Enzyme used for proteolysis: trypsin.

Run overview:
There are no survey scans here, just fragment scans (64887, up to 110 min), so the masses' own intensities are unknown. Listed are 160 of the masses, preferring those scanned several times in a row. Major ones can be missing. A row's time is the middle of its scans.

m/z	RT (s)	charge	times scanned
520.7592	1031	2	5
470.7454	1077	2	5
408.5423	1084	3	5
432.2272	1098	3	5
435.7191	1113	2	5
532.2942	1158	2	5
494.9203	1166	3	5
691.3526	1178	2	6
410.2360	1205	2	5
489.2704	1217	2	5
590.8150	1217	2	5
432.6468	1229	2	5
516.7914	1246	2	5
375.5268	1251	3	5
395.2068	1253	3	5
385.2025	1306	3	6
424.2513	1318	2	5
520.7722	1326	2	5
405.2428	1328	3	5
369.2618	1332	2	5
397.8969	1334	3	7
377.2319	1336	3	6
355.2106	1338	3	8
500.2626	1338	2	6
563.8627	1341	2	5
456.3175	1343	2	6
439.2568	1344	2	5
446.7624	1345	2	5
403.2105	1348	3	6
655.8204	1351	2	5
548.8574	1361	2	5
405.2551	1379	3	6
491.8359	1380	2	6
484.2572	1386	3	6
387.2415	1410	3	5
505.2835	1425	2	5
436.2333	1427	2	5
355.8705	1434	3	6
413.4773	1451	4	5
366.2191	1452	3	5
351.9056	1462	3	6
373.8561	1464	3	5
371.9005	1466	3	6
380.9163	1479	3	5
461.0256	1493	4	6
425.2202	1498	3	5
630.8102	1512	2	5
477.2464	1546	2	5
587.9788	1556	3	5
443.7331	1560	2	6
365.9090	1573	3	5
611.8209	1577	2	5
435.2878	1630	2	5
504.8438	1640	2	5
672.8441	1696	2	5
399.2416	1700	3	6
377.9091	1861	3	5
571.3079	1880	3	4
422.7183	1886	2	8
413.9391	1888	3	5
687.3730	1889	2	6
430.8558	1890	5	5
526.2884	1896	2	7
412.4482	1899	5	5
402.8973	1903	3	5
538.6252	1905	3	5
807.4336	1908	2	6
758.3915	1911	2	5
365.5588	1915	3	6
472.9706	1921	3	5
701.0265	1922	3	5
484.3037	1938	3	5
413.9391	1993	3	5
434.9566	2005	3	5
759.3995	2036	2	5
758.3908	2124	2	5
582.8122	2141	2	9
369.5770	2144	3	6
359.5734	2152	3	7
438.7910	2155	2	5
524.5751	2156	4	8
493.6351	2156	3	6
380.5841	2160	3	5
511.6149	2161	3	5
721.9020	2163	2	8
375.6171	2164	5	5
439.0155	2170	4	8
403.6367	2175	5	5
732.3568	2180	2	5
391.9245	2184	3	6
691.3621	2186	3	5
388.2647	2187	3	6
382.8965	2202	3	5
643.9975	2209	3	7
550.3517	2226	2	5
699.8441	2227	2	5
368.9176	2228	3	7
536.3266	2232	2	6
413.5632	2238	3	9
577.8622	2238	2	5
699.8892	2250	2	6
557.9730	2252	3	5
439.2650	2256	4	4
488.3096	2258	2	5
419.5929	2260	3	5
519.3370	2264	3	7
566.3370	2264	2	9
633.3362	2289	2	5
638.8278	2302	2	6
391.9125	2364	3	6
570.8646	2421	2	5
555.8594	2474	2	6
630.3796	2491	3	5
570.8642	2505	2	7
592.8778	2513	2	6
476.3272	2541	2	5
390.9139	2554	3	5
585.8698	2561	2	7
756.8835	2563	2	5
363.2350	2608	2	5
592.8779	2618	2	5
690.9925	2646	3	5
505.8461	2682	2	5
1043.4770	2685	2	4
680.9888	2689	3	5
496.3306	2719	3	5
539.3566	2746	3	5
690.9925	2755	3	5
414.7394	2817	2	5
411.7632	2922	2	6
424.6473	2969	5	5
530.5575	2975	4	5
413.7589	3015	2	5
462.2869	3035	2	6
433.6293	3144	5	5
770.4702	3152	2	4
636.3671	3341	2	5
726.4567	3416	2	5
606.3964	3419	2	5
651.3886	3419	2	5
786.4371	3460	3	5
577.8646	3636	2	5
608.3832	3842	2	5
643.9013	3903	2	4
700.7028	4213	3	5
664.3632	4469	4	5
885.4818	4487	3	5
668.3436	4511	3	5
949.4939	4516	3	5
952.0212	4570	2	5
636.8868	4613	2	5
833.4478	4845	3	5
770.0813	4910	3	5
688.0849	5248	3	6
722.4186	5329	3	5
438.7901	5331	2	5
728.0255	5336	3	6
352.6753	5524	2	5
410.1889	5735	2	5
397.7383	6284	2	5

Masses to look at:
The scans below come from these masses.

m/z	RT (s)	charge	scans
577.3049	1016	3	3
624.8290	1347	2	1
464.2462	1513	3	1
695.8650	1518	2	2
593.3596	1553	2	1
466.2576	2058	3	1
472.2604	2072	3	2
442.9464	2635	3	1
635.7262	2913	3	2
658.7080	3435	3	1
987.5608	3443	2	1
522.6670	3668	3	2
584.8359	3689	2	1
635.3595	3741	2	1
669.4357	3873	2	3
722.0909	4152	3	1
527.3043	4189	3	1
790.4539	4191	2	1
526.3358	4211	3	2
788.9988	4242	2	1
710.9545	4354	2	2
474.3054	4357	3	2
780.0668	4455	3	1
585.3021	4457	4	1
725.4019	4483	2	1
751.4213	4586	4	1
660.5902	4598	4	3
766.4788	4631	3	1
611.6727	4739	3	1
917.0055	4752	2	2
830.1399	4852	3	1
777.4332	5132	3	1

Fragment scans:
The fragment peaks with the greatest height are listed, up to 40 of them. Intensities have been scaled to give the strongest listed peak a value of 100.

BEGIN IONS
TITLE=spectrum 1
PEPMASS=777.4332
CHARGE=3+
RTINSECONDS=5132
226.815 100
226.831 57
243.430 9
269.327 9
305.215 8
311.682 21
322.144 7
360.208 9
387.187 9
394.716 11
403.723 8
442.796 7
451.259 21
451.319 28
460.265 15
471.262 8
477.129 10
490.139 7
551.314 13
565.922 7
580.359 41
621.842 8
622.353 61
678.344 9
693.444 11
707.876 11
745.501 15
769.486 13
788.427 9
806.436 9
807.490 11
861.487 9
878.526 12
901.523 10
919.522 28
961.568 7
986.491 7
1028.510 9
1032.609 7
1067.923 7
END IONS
Peak identities: 451.319 -> y1+; 580.359 -> y2+; 693.444 -> y3+; 807.490 -> y4+; 878.526 -> y5+; 551.314 -> b2+; 622.353 -> b3+; 806.436 -> b5+; 919.522 -> b6+; 1032.609 -> b7+; 861.487 -> y5-NH3+; 788.427 -> b5-H2O+; 901.523 -> b6-H2O+; 387.187 -> internal LSAD; 305.215 -> whole tag
Top hit: (tmtpro)-M(ox)VAPSILSADFANLEK(tmtpro)
Match probability: 99%
Close rivals: none found

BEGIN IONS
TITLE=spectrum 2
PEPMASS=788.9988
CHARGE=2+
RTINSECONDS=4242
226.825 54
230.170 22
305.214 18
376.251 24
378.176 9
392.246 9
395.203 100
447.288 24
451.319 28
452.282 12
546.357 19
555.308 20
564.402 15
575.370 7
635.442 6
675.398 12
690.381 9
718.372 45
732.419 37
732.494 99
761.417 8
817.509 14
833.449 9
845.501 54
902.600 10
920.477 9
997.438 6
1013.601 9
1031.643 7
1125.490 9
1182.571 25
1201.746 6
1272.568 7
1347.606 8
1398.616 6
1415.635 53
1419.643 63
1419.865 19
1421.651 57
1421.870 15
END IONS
Peak identities: 451.319 -> y1+; 564.402 -> y2+; 635.442 -> y3+; 732.494 -> y4+; 902.600 -> y6+; 1031.643 -> y7+; 1201.746 -> y9+; 376.251 -> b1+; 447.288 -> b2+; 546.357 -> b3+; 675.398 -> b4+; 732.419 -> b5+; 845.501 -> b6+; 1013.601 -> b8+; 817.509 -> a6+; 305.214 -> whole tag
Top hit: (tmtpro)-AAVEGIPALK(tmtpro)
Match probability: 99%
Close rivals: none found

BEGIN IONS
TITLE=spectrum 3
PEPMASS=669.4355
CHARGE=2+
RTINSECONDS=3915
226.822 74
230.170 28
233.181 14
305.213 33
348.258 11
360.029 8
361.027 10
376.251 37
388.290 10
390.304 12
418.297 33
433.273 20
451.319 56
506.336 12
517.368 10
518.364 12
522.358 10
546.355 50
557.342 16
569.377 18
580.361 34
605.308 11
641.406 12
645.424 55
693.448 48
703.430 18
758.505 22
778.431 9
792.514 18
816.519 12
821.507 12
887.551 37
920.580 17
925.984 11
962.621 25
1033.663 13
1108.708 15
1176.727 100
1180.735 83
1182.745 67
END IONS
Peak identities: 451.319 -> y1+; 580.361 -> y2+; 693.448 -> y3+; 792.514 -> y4+; 962.621 -> y6+; 376.251 -> b1+; 433.273 -> b2+; 546.355 -> b3+; 645.424 -> b4+; 758.505 -> b5+; 887.551 -> b6+; 348.258 -> a1+; 518.364 -> a3+; 305.213 -> whole tag
Top hit: (tmtpro)-AGLVLEK(tmtpro)
Match probability: 99%
Close rivals: none found

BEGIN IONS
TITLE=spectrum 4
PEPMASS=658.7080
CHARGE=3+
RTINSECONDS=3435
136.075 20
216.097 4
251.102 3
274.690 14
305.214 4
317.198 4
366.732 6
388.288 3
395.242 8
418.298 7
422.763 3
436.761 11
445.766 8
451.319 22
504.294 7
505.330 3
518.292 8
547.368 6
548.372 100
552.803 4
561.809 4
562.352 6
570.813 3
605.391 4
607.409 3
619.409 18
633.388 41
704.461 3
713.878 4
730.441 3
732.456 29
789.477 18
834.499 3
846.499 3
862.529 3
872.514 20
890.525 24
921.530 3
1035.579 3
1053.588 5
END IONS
Peak identities: 451.319 -> y1+; 548.372 -> y2+; 274.690 -> y2++; 619.409 -> y3+; 834.499 -> y5+; 921.530 -> y6+; 418.298 -> b1+; 505.330 -> b2+; 562.352 -> b3+; 633.388 -> b4+; 732.456 -> b5+; 789.477 -> b6+; 890.525 -> b7+; 1053.588 -> b8+; 730.441 -> y4-NH3+; 872.514 -> b7-H2O+; 1035.579 -> b8-H2O+; 605.391 -> a4+; 704.461 -> a5+; 862.529 -> a7+; 216.097 -> internal SQ; 251.102 -> internal YS; 136.075 -> Y immonium; 305.214 -> whole tag
Top hit: (tmtpro)-LSGAVGTYSSQAPK(tmtpro)
Match probability: 99%
Close rivals: none found

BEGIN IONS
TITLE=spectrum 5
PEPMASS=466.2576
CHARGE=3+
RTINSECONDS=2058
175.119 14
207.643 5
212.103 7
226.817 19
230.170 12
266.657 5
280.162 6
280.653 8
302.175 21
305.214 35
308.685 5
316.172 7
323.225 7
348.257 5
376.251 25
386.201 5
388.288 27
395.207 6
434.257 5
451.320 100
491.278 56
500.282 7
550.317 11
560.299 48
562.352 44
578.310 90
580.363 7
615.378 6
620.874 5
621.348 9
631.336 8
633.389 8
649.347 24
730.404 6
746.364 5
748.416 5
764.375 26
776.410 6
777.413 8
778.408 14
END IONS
Peak identities: none
Top hit: no peptide assigned

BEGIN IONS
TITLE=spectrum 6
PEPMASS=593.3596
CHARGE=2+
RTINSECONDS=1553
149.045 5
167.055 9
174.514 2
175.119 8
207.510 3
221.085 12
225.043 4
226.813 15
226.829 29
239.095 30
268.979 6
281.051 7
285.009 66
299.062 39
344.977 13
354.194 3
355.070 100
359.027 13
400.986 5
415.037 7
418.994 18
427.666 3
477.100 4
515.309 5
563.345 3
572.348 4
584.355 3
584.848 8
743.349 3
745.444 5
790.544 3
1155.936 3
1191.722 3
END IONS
Peak identities: none
Top hit: none found

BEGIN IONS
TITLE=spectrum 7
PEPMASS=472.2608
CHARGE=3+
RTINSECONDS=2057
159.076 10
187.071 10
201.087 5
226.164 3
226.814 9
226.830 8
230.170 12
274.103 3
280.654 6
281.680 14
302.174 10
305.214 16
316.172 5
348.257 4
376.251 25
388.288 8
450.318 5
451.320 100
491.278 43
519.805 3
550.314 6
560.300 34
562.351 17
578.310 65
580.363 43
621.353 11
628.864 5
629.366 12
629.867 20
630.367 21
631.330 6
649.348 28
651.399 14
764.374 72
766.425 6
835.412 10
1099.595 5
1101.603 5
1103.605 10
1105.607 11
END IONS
Peak identities: 451.320 -> y1+; 226.164 -> y1++; 580.363 -> y2+; 651.399 -> y3+; 766.425 -> y4+; 376.251 -> b1+; 491.278 -> b2+; 578.310 -> b3+; 649.348 -> b4+; 764.374 -> b5+; 835.412 -> b6+; 562.351 -> y2-H2O+; 281.680 -> y2-H2O++; 560.300 -> b3-H2O+; 631.330 -> b4-H2O+; 348.257 -> a1+; 550.314 -> a3+; 621.353 -> a4+; 159.076 -> internal SA; 187.071 -> internal AD; 201.087 -> internal AE; 274.103 -> internal DSA; 305.214 -> whole tag
Top hit: (tmtpro)-ADSADAEK(tmtpro)
Match probability: 99%
Close rivals: none found

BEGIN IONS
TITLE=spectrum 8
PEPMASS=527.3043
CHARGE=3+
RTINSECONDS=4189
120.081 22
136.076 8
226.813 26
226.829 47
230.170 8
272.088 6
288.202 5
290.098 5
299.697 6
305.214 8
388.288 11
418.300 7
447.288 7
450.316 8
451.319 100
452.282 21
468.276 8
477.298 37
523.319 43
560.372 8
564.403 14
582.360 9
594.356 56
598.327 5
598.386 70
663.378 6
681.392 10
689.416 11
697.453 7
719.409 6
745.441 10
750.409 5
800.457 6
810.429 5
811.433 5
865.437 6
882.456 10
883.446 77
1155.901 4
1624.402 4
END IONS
Peak identities: 451.319 -> y1+; 598.386 -> y2+; 299.697 -> y2++; 697.453 -> y3+; 452.282 -> b1+; 523.319 -> b2+; 594.356 -> b3+; 681.392 -> b4+; 883.446 -> b6+; 663.378 -> b4-H2O+; 750.409 -> b5-H2O+; 865.437 -> b6-H2O+; 272.088 -> internal SSD-H2O; 290.098 -> internal SSD; 120.081 -> F immonium; 305.214 -> whole tag
Top hit: (tmtpro)-FAASSDVFK(tmtpro)
Match probability: 99%
Close rivals: none found

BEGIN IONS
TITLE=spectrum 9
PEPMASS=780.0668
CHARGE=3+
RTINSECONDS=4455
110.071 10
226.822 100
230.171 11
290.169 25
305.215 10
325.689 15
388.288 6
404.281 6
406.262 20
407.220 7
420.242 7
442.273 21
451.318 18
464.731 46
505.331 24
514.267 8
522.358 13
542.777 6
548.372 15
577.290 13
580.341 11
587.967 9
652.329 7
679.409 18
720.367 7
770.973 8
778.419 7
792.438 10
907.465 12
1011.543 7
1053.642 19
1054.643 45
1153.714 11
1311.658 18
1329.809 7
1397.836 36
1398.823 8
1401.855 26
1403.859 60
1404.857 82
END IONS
Peak identities: 792.438 -> y7+; 907.465 -> y8+; 1311.658 -> y12+; 442.273 -> b1+; 290.169 -> b2++; 325.689 -> b3++; 407.220 -> b4++; 464.731 -> b5++; 514.267 -> b6++; 542.777 -> b7++; 577.290 -> b8-H2O++; 110.071 -> H immonium; 305.215 -> whole tag
Top hit: (tmtpro)-HHAYDVGSFLDNYGIAVR
Match probability: 99%
Close rivals: none found

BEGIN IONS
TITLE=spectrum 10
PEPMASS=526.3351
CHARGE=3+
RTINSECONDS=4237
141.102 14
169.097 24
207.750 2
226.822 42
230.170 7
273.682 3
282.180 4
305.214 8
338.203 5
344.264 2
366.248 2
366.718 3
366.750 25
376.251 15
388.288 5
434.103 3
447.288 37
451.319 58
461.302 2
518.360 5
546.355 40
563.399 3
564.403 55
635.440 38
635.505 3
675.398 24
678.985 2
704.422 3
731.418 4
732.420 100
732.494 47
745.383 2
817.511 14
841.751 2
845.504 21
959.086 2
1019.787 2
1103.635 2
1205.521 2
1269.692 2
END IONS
Same neutral mass as scan 2, at another charge and at about the same time. The peaks in common include scan 2's b3+, b4+, b5+, b6+, y1+, y2+, y3+ and y4+.
Peak identities: 451.319 -> y1+; 564.403 -> y2+; 635.440 -> y3+; 732.494 -> y4+; 366.750 -> y4++; 376.251 -> b1+; 447.288 -> b2+; 546.355 -> b3+; 675.398 -> b4+; 732.420 -> b5+; 845.504 -> b6+; 518.360 -> a3+; 704.422 -> a5+; 817.511 -> a6+; 141.102 -> internal PA-CO; 169.097 -> internal PA; 282.180 -> internal IPA; 305.214 -> whole tag
Top hit: (tmtpro)-AAVEGIPALK(tmtpro)
Match probability: 99%
Close rivals: none found

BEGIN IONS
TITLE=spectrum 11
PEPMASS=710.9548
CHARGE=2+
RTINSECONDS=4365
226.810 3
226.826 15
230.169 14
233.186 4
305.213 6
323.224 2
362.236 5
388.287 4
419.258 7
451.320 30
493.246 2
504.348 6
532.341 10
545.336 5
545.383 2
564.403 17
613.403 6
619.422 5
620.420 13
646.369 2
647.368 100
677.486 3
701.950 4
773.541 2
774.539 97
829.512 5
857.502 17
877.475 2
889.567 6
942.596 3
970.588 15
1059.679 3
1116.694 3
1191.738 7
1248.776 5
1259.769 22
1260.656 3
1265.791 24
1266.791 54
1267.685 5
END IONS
Peak identities: 451.320 -> y1+; 564.403 -> y2+; 677.486 -> y3+; 774.539 -> y4+; 889.567 -> y5+; 1059.679 -> y7+; 362.236 -> b1+; 419.258 -> b2+; 532.341 -> b3+; 647.368 -> b4+; 857.502 -> b6+; 970.588 -> b7+; 504.348 -> a3+; 829.512 -> a6+; 942.596 -> a7+; 701.950 -> p-H2O++; 305.213 -> whole tag
Top hit: (tmtpro)-GGLDPLLK(tmtpro)
Match probability: 99%
Close rivals: none found

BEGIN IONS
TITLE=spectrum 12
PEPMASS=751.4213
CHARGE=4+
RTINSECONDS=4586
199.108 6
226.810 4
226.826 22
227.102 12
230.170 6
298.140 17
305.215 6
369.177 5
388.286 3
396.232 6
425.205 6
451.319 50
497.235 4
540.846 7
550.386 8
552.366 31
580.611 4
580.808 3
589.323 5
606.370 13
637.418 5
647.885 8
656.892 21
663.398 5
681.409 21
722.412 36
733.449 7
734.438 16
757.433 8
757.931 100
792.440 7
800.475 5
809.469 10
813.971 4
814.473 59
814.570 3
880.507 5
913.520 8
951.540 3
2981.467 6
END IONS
Peak identities: 451.319 -> y1+; 552.366 -> y2+; 681.409 -> y3+; 809.469 -> y4+; 880.507 -> y5+; 951.540 -> y6+; 589.323 -> y8++; 540.846 -> b4++; 606.370 -> b5++; 656.892 -> b6++; 722.412 -> b7++; 757.931 -> b8++; 814.473 -> b9++; 913.520 -> b11++; 663.398 -> y3-H2O+; 792.440 -> y4-NH3+; 396.232 -> y4-H2O++; 580.808 -> y8-NH3++; 647.885 -> b6-H2O++; 199.108 -> internal PT; 227.102 -> internal PE; 298.140 -> internal PEA; 369.177 -> internal PEAA; 425.205 -> internal PTPE; 497.235 -> internal PEAAQ; 305.215 -> whole tag
Top hit: (tmtpro)-TK(tmtpro)LEMTMALPTPEAAQETK(tmtpro)
Match probability: 99%
Close rivals: none found

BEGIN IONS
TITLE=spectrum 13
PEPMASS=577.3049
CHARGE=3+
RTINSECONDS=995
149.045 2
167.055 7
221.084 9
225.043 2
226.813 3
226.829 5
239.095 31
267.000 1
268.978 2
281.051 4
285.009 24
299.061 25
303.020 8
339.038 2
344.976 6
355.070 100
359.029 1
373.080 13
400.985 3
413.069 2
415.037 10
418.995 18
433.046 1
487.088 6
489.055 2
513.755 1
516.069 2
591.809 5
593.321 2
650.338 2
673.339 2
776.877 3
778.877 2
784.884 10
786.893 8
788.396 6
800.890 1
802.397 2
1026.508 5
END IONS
Peak identities: 673.339 -> y5+; 1026.508 -> y8+; 513.755 -> y8++; 591.809 -> y9++; 593.321 -> b7++; 650.338 -> b8++
Top hit: (tmtpro)-QDRPQQQNQQR
Match probability: 90%
Close rivals: none found

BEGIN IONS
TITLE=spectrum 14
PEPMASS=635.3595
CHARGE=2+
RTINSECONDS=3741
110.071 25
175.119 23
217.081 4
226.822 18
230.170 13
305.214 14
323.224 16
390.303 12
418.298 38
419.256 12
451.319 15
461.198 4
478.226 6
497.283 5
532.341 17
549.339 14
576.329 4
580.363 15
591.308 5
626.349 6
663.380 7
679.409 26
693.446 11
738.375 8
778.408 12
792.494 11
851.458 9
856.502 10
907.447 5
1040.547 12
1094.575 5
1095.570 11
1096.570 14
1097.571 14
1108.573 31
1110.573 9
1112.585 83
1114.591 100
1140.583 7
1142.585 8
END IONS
Peak identities: 175.119 -> y1+; 478.226 -> y4+; 591.308 -> y5+; 738.375 -> y6+; 851.458 -> y7+; 419.256 -> b1+; 532.341 -> b2+; 679.409 -> b3+; 792.494 -> b4+; 461.198 -> y4-NH3+; 626.349 -> p-H2O++; 305.214 -> whole tag
Top hit: (tmtpro)-NLFLSSER
Match probability: 99%
Close rivals: none found

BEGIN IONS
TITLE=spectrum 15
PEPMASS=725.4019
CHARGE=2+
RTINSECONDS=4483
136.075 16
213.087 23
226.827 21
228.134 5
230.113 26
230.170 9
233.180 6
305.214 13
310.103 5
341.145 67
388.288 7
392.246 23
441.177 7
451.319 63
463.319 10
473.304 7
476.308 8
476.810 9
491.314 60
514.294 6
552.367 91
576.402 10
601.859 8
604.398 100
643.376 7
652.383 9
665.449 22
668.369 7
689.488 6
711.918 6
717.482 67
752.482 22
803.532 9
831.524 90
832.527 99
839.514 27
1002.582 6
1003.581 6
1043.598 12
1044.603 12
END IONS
Peak identities: none
Top hit: unassigned
A peptide near this m/z would explain some peaks: (tmtpro)-SVILNPDQYSSLTK(tmtpro), charge 3, m/z 725.08; its peaks: 451.319 -> y1+; 491.314 -> b2+; 552.367 -> y2+; 604.398 -> b3+; 665.449 -> y3+; 717.482 -> b4+; 752.482 -> y4+; 831.524 -> b5+; 839.514 -> y5+; 1002.582 -> y6+

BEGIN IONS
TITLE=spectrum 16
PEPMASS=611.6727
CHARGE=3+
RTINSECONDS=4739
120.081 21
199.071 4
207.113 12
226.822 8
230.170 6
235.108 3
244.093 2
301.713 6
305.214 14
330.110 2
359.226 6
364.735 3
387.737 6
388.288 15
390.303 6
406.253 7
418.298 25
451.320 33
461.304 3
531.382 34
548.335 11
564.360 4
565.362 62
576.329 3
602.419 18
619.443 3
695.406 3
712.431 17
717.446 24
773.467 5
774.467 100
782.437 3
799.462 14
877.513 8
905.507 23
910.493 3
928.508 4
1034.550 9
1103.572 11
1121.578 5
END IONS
Peak identities: 451.320 -> y1+; 565.362 -> y2+; 712.431 -> y3+; 799.462 -> y4+; 928.508 -> y5+; 418.298 -> b1+; 531.382 -> b2+; 602.419 -> b3+; 717.446 -> b4+; 774.467 -> b5+; 905.507 -> b6+; 1034.550 -> b7+; 1121.578 -> b8+; 548.335 -> y2-NH3+; 695.406 -> y3-NH3+; 782.437 -> y4-NH3+; 910.493 -> y5-H2O+; 1103.572 -> b8-H2O+; 390.303 -> a1+; 877.513 -> a6+; 207.113 -> internal SF-CO; 235.108 -> internal SF; 244.093 -> internal ADG; 120.081 -> F immonium; 305.214 -> whole tag
Top hit: (tmtpro)-LLADGMESFNK(tmtpro)
Match probability: 99%
Close rivals: none found

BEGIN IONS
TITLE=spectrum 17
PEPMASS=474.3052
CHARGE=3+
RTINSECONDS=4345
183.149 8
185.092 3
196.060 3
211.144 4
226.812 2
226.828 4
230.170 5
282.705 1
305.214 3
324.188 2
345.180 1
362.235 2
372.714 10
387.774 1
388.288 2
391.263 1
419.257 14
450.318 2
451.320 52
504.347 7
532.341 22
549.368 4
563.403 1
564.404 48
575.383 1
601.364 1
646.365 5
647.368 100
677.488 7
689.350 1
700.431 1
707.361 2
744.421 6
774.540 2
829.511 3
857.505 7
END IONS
Same neutral mass as scan 11, at another charge and at about the same time. The peaks in common include scan 11's b2+, b3+, b4+, b6+, y1+, y2+, y3+ and y4+.
Peak identities: 451.320 -> y1+; 564.404 -> y2+; 282.705 -> y2++; 677.488 -> y3+; 774.540 -> y4+; 387.774 -> y4++; 362.235 -> b1+; 419.257 -> b2+; 532.341 -> b3+; 647.368 -> b4+; 744.421 -> b5+; 857.505 -> b6+; 391.263 -> a2+; 504.347 -> a3+; 829.511 -> a6+; 183.149 -> internal PL-CO; 211.144 -> internal PL; 305.214 -> whole tag
Top hit: (tmtpro)-GGLDPLLK(tmtpro)
Match probability: 99%
Close rivals: none found

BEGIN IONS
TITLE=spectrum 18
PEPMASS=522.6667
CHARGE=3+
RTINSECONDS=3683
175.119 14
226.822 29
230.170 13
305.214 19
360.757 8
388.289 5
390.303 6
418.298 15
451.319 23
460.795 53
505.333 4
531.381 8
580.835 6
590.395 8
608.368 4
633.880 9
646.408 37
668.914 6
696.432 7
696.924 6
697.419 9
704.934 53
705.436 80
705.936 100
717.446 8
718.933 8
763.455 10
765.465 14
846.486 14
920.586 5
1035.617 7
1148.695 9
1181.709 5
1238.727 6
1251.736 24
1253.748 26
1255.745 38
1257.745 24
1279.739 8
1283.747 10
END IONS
Peak identities: 175.119 -> y1+; 360.757 -> y3++; 920.586 -> y5+; 460.795 -> y5++; 1035.617 -> y6+; 1148.695 -> y7+; 418.298 -> b1+; 531.381 -> b2+; 646.408 -> b3+; 717.446 -> b4+; 846.486 -> b5+; 590.395 -> y2-NH3+; 390.303 -> a1+; 305.214 -> whole tag
Top hit: (tmtpro)-ILDAEIK(tmtpro)R
Match probability: 85%
Close rivals: (tmtpro)-ILDAELK(tmtpro)R (prob. 10%)
The I/L forms fit the peaks equally well.

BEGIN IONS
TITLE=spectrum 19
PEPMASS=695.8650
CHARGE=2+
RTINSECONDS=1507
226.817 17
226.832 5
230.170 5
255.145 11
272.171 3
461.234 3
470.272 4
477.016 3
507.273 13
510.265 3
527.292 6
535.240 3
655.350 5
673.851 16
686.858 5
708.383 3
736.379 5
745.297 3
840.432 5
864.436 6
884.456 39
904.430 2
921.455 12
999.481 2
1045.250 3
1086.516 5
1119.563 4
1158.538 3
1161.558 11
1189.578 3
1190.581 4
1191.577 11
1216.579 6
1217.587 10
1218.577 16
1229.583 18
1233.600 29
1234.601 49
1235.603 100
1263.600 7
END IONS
Peak identities: 272.171 -> y2+; 470.272 -> y4+; 527.292 -> y5+; 655.350 -> y6+; 884.456 -> y8+; 999.481 -> y9+; 507.273 -> b2+; 736.379 -> b4+; 864.436 -> b5+; 921.455 -> b6+; 1119.563 -> b8+; 255.145 -> y2-NH3+; 510.265 -> y5-NH3+; 904.430 -> b6-NH3+; 708.383 -> a4+; 686.858 -> p-H2O++
Top hit: (tmtpro)-SDTQQGPTPR
Match probability: 99%
Close rivals: none found

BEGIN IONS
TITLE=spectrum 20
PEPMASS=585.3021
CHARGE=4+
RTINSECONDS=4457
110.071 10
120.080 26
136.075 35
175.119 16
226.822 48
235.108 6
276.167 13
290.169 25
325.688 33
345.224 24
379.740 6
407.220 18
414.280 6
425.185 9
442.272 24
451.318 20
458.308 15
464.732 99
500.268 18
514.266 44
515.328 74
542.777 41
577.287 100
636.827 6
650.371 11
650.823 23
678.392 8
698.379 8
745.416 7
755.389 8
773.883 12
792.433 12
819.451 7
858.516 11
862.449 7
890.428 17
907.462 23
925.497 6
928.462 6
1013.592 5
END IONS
The same neutral mass as scan 9, in a different charge state and at about the same time. Recurring here: scan 9's b2++, b3++, b4++, b5++, b6++, b7++, y7+ and y8+.
Peak identities: 175.119 -> y1+; 345.224 -> y3+; 458.308 -> y4+; 515.328 -> y5+; 678.392 -> y6+; 792.433 -> y7+; 907.462 -> y8+; 442.272 -> b1+; 290.169 -> b2++; 650.371 -> b3+; 325.688 -> b3++; 407.220 -> b4++; 928.462 -> b5+; 464.732 -> b5++; 514.266 -> b6++; 542.777 -> b7++; 773.883 -> b11++; 890.428 -> y8-NH3+; 577.287 -> b8-H2O++; 650.823 -> b9-H2O++; 414.280 -> a1+; 235.108 -> internal AY; 110.071 -> H immonium; 120.080 -> F immonium; 136.075 -> Y immonium
Top hit: (tmtpro)-HHAYDVGSFLDNYGIAVR
Match probability: 99%
Close rivals: none found

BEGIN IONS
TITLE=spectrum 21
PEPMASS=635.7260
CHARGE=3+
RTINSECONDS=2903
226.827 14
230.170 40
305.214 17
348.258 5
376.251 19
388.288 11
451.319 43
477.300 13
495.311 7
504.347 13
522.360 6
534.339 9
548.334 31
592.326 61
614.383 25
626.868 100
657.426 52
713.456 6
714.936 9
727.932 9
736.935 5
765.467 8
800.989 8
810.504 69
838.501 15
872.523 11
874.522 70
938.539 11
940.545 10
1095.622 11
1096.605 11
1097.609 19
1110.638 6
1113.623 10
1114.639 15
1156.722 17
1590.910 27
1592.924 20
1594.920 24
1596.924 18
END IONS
Peak identities: 451.319 -> y1+; 614.383 -> y2+; 713.456 -> y3+; 810.504 -> y4+; 657.426 -> y6++; 714.936 -> y7++; 765.467 -> y8++; 376.251 -> b1+; 477.300 -> b2+; 592.326 -> b3+; 548.334 -> b5++; 727.932 -> b8++; 348.258 -> a1+; 504.347 -> internal AK(tmtpro); 305.214 -> whole tag
Top hit: (tmtpro)-ATN(deam)AK(tmtpro)PVYK(tmtpro)
Match probability: 99%
Close rivals: none found

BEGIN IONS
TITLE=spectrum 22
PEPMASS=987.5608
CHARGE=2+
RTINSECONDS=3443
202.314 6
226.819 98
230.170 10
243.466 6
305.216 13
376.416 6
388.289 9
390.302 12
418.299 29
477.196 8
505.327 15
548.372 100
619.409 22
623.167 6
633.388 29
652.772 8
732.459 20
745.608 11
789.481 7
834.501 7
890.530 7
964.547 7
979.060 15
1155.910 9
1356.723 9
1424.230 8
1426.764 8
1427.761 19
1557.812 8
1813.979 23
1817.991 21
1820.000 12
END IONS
The same neutral mass as scan 4, at another charge and at about the same time. Shared peaks include scan 4's b2+, b4+, b5+, b6+, b7+, y2+, y3+ and y5+.
Peak identities: 548.372 -> y2+; 619.409 -> y3+; 834.501 -> y5+; 418.299 -> b1+; 505.327 -> b2+; 633.388 -> b4+; 732.459 -> b5+; 789.481 -> b6+; 890.530 -> b7+; 1426.764 -> b12+; 390.302 -> a1+; 979.060 -> p-NH3++; 305.216 -> whole tag
Top hit: (tmtpro)-LSGAVGTYSSQAPK(tmtpro)
Match probability: 99%
Close rivals: none found

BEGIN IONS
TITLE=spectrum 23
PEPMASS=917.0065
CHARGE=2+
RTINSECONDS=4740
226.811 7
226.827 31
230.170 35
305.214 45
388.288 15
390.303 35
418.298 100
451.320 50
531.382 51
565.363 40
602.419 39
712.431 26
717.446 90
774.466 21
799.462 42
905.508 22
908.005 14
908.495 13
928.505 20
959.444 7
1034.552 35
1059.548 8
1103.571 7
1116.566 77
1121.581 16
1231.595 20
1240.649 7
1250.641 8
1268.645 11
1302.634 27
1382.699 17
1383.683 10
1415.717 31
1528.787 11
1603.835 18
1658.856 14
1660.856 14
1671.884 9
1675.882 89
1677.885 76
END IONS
The same neutral mass as scan 16, at another charge and at about the same time. The peaks in common include that scan's b6+, b7+, b8+, y1+, y2+, y3+, y4+ and y5+.
Peak identities: 451.320 -> y1+; 565.363 -> y2+; 712.431 -> y3+; 799.462 -> y4+; 928.505 -> y5+; 1059.548 -> y6+; 1116.566 -> y7+; 1231.595 -> y8+; 1302.634 -> y9+; 1415.717 -> y10+; 418.298 -> b1+; 531.382 -> b2+; 602.419 -> b3+; 717.446 -> b4+; 774.466 -> b5+; 905.508 -> b6+; 1034.552 -> b7+; 1121.581 -> b8+; 1268.645 -> b9+; 1382.699 -> b10+; 1103.571 -> b8-H2O+; 1250.641 -> b9-H2O+; 390.303 -> a1+; 1240.649 -> a9+; 908.005 -> p-H2O++; 908.495 -> p-NH3++; 305.214 -> whole tag
Top hit: (tmtpro)-LLADGMESFNK(tmtpro)
Match probability: 99%
Close rivals: none found

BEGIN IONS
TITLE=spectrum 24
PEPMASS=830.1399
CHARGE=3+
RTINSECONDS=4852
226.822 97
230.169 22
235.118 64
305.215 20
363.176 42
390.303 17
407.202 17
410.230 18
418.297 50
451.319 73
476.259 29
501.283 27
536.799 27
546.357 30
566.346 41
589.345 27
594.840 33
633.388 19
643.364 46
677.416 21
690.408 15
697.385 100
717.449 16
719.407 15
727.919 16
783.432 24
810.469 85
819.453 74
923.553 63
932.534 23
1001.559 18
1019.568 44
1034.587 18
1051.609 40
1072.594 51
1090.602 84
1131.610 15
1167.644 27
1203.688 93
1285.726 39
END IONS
Peak identities: 451.319 -> y1+; 566.346 -> y2+; 697.385 -> y3+; 810.469 -> y4+; 923.553 -> y5+; 1051.609 -> y6+; 594.840 -> y7++; 1285.726 -> y8+; 643.364 -> y8++; 418.297 -> b1+; 546.357 -> b2+; 633.388 -> b3+; 690.408 -> b4+; 819.453 -> b5+; 932.534 -> b6+; 1019.568 -> b7+; 1090.602 -> b8+; 1203.688 -> b9+; 719.407 -> b11++; 783.432 -> b12++; 1034.587 -> y6-NH3+; 1001.559 -> b7-H2O+; 1072.594 -> b8-H2O+; 390.303 -> a1+; 235.118 -> internal PH; 363.176 -> internal PHQ; 476.259 -> internal IPHQ; 589.345 -> internal PHQLI; 305.215 -> whole tag
Top hit: (tmtpro)-IQSGELSAIPHQLIMDK(tmtpro)
Match probability: 99%
Close rivals: none found

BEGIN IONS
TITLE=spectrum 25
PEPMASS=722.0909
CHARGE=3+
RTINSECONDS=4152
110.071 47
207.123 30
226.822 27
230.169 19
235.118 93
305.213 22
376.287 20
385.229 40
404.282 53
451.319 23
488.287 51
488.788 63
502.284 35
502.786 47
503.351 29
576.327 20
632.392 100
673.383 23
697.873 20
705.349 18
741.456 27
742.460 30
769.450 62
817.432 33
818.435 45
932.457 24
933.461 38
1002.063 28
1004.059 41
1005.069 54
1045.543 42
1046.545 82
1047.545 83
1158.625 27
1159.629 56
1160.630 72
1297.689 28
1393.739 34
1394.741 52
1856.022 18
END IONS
Peak identities: 451.319 -> y1+; 404.282 -> b1+; 576.327 -> b3+; 817.432 -> b5-H2O+; 376.287 -> a1+; 305.213 -> whole tag
Top hit: (tmtpro)-VGDQMEAFVK(tmtpro)K(tmtpro)
Match probability: 90%
Close rivals: none found
Likely co-fragmented peptide: (tmtpro)-VVEHPHILDIAQQAMR, charge 3, m/z 721.07; its peaks: 503.351 -> b2+; 632.392 -> b3+; 769.450 -> b4+; 932.457 -> y8+; 1045.543 -> y9+; 1158.625 -> y10+

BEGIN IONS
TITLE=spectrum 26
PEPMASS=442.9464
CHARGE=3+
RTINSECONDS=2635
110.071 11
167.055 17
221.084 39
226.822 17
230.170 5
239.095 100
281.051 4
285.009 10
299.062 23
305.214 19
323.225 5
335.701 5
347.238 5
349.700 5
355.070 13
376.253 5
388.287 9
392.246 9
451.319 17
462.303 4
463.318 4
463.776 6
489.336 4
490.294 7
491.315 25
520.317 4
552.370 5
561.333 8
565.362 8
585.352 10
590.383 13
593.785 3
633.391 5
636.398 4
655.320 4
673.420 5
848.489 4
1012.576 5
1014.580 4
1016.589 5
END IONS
Peak identities: 451.319 -> y1+; 565.362 -> y2+; 636.398 -> y3+; 392.246 -> b1+; 491.315 -> b2+; 590.383 -> b3+; 673.420 -> b4-H2O+; 463.318 -> a2+; 305.214 -> whole tag
Top hit: (tmtpro)-SVVTANK(tmtpro)
Match probability: 99%
Close rivals: none found

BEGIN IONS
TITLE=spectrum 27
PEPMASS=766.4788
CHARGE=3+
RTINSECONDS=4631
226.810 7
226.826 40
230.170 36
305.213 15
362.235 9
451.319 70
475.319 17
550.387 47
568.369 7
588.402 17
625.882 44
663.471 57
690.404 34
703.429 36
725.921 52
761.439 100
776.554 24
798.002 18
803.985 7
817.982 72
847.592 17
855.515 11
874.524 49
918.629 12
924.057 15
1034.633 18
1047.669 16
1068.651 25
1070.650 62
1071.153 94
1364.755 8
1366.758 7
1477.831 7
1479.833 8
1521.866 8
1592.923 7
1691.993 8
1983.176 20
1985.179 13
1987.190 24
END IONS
Peak identities: 451.319 -> y1+; 550.387 -> y2+; 663.471 -> y3+; 776.554 -> y4+; 847.592 -> y5+; 918.629 -> y6+; 1047.669 -> y7+; 798.002 -> y9++; 855.515 -> y10++; 362.235 -> b1+; 475.319 -> b2+; 588.402 -> b3+; 703.429 -> b4+; 568.369 -> b5++; 625.882 -> b6++; 690.404 -> b7++; 725.921 -> b8++; 1521.866 -> b9+; 761.439 -> b9++; 817.982 -> b10++; 874.524 -> b11++; 924.057 -> b12++; 305.213 -> whole tag
Top hit: (tmtpro)-GLIDK(tmtpro)DEAAILVK(tmtpro)
Match probability: 99%
Close rivals: none found

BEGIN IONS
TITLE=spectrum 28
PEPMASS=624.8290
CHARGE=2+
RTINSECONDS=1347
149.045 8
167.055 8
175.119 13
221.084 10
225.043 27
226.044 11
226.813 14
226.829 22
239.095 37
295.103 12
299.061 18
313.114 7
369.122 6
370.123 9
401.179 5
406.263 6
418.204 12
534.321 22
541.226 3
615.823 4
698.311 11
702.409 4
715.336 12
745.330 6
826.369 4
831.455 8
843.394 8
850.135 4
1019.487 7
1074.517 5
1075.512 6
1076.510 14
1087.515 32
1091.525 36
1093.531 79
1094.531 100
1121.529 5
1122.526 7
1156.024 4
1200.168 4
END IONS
Peak identities: 175.119 -> y1+; 418.204 -> y3+; 715.336 -> y6+; 843.394 -> y7+; 406.263 -> b1+; 534.321 -> b2+; 702.409 -> b4+; 831.455 -> b5+; 401.179 -> y3-NH3+; 698.311 -> y6-NH3+; 826.369 -> y7-NH3+; 615.823 -> p-H2O++
Top hit: (tmtpro)-TQPAENER
Match probability: 99%
Close rivals: none found

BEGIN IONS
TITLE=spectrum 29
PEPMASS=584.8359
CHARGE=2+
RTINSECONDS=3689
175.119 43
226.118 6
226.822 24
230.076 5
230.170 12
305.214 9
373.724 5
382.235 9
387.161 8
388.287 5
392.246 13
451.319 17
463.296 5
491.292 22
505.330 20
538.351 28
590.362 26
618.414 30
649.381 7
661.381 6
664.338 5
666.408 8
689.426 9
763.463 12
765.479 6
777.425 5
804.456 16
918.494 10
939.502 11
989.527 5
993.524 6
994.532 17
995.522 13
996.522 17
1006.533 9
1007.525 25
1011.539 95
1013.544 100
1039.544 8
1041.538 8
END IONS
Peak identities: 175.119 -> y1+; 664.338 -> y5+; 777.425 -> y6+; 392.246 -> b1+; 505.330 -> b2+; 618.414 -> b3+; 765.479 -> b4+; 387.161 -> y3-NH3+; 305.214 -> whole tag
Top hit: (tmtpro)-SILFNDR
Match probability: 99%
Close rivals: none found
Likely co-fragmented peptide: (tmtpro)-WVVDNAPQSK(tmtpro), charge 3, m/z 584.67; its peaks: 451.319 -> y1+; 538.351 -> y2+; 590.362 -> b2+; 666.408 -> y3+; 689.426 -> b3+; 763.463 -> y4+; 804.456 -> b4+; 918.494 -> b5+

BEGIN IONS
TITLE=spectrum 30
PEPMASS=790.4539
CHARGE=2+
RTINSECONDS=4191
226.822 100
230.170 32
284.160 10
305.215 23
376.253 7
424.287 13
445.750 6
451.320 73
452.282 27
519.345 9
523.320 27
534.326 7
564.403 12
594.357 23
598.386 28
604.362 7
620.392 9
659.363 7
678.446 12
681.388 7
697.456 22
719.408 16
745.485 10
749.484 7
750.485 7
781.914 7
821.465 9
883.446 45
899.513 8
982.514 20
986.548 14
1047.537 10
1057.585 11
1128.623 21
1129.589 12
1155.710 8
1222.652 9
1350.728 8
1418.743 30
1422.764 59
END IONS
The same neutral mass as scan 8, in a different charge state and at about the same time. The peaks in common include scan 8's b1+, b2+, b3+, b4+, b6+, y1+, y2+ and y3+.
Peak identities: 451.320 -> y1+; 598.386 -> y2+; 697.456 -> y3+; 899.513 -> y5+; 986.548 -> y6+; 1057.585 -> y7+; 1128.623 -> y8+; 452.282 -> b1+; 523.320 -> b2+; 594.357 -> b3+; 681.388 -> b4+; 883.446 -> b6+; 982.514 -> b7+; 1129.589 -> b8+; 424.287 -> a1+; 305.215 -> whole tag
Top hit: (tmtpro)-FAASSDVFK(tmtpro)
Match probability: 99%
Close rivals: none found

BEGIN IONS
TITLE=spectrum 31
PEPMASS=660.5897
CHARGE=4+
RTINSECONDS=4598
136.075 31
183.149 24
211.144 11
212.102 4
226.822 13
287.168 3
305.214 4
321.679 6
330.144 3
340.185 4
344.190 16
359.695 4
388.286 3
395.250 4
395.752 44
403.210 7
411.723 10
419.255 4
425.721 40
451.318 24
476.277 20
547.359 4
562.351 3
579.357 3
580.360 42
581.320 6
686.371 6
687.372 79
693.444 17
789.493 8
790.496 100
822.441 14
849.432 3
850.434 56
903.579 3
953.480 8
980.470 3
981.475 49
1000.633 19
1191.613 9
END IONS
Peak identities: none
Top hit: not identified
A peptide near this m/z would explain some peaks: (tmtpro)-GGGPNYMPIPLEK(tmtpro), charge 3, m/z 661.04; its peaks: 419.255 -> b2+; 451.318 -> y1+; 476.277 -> b3+; 580.360 -> y2+; 687.372 -> b5+; 693.444 -> y3+; 790.496 -> y4+; 850.434 -> b6+; 903.579 -> y5+; 981.475 -> b7+; 1000.633 -> y6+; 1191.613 -> b9+

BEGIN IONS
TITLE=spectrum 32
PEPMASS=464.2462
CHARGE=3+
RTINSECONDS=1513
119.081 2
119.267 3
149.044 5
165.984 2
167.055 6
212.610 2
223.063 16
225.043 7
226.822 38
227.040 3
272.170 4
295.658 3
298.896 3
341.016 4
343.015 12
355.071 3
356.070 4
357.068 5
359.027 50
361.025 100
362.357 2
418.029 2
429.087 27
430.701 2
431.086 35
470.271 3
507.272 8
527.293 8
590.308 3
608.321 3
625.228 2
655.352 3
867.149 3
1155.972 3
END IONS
Same neutral mass as scan 19, at another charge and at about the same time. Shared peaks include that scan's b2+, y2+, y4+, y5+ and y6+.
Peak identities: 272.170 -> y2+; 470.271 -> y4+; 527.293 -> y5+; 655.352 -> y6+; 507.272 -> b2+; 608.321 -> b3+; 590.308 -> b3-H2O+
Top hit: (tmtpro)-SDTQQGPTPR
Match probability: 90%
Close rivals: none found

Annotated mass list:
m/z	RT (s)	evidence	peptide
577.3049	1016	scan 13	(tmtpro)-QDRPQQQNQQR
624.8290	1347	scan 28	(tmtpro)-TQPAENER
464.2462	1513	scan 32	(tmtpro)-SDTQQGPTPR
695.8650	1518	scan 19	(tmtpro)-SDTQQGPTPR
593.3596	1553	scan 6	unknown
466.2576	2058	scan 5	unknown
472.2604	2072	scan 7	(tmtpro)-ADSADAEK(tmtpro)
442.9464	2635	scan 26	(tmtpro)-SVVTANK(tmtpro)
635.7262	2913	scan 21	(tmtpro)-ATN(deam)AK(tmtpro)PVYK(tmtpro)
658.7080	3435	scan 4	(tmtpro)-LSGAVGTYSSQAPK(tmtpro)
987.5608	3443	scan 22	(tmtpro)-LSGAVGTYSSQAPK(tmtpro)
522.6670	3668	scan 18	(tmtpro)-ILDAEIK(tmtpro)R
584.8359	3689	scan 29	(tmtpro)-SILFNDR
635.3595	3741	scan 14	(tmtpro)-NLFLSSER
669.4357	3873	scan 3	(tmtpro)-AGLVLEK(tmtpro)
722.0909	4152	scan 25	(tmtpro)-VGDQMEAFVK(tmtpro)K(tmtpro)
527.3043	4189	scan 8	(tmtpro)-FAASSDVFK(tmtpro)
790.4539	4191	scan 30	(tmtpro)-FAASSDVFK(tmtpro)
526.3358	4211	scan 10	(tmtpro)-AAVEGIPALK(tmtpro)
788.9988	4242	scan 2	(tmtpro)-AAVEGIPALK(tmtpro)
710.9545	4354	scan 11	(tmtpro)-GGLDPLLK(tmtpro)
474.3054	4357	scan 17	(tmtpro)-GGLDPLLK(tmtpro)
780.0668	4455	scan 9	(tmtpro)-HHAYDVGSFLDNYGIAVR
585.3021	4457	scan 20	(tmtpro)-HHAYDVGSFLDNYGIAVR
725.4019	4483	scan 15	unknown
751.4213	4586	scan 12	(tmtpro)-TK(tmtpro)LEMTMALPTPEAAQETK(tmtpro)
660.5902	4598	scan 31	unknown
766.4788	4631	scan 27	(tmtpro)-GLIDK(tmtpro)DEAAILVK(tmtpro)
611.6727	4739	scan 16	(tmtpro)-LLADGMESFNK(tmtpro)
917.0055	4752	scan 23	(tmtpro)-LLADGMESFNK(tmtpro)
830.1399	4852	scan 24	(tmtpro)-IQSGELSAIPHQLIMDK(tmtpro)
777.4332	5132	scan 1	(tmtpro)-M(ox)VAPSILSADFANLEK(tmtpro)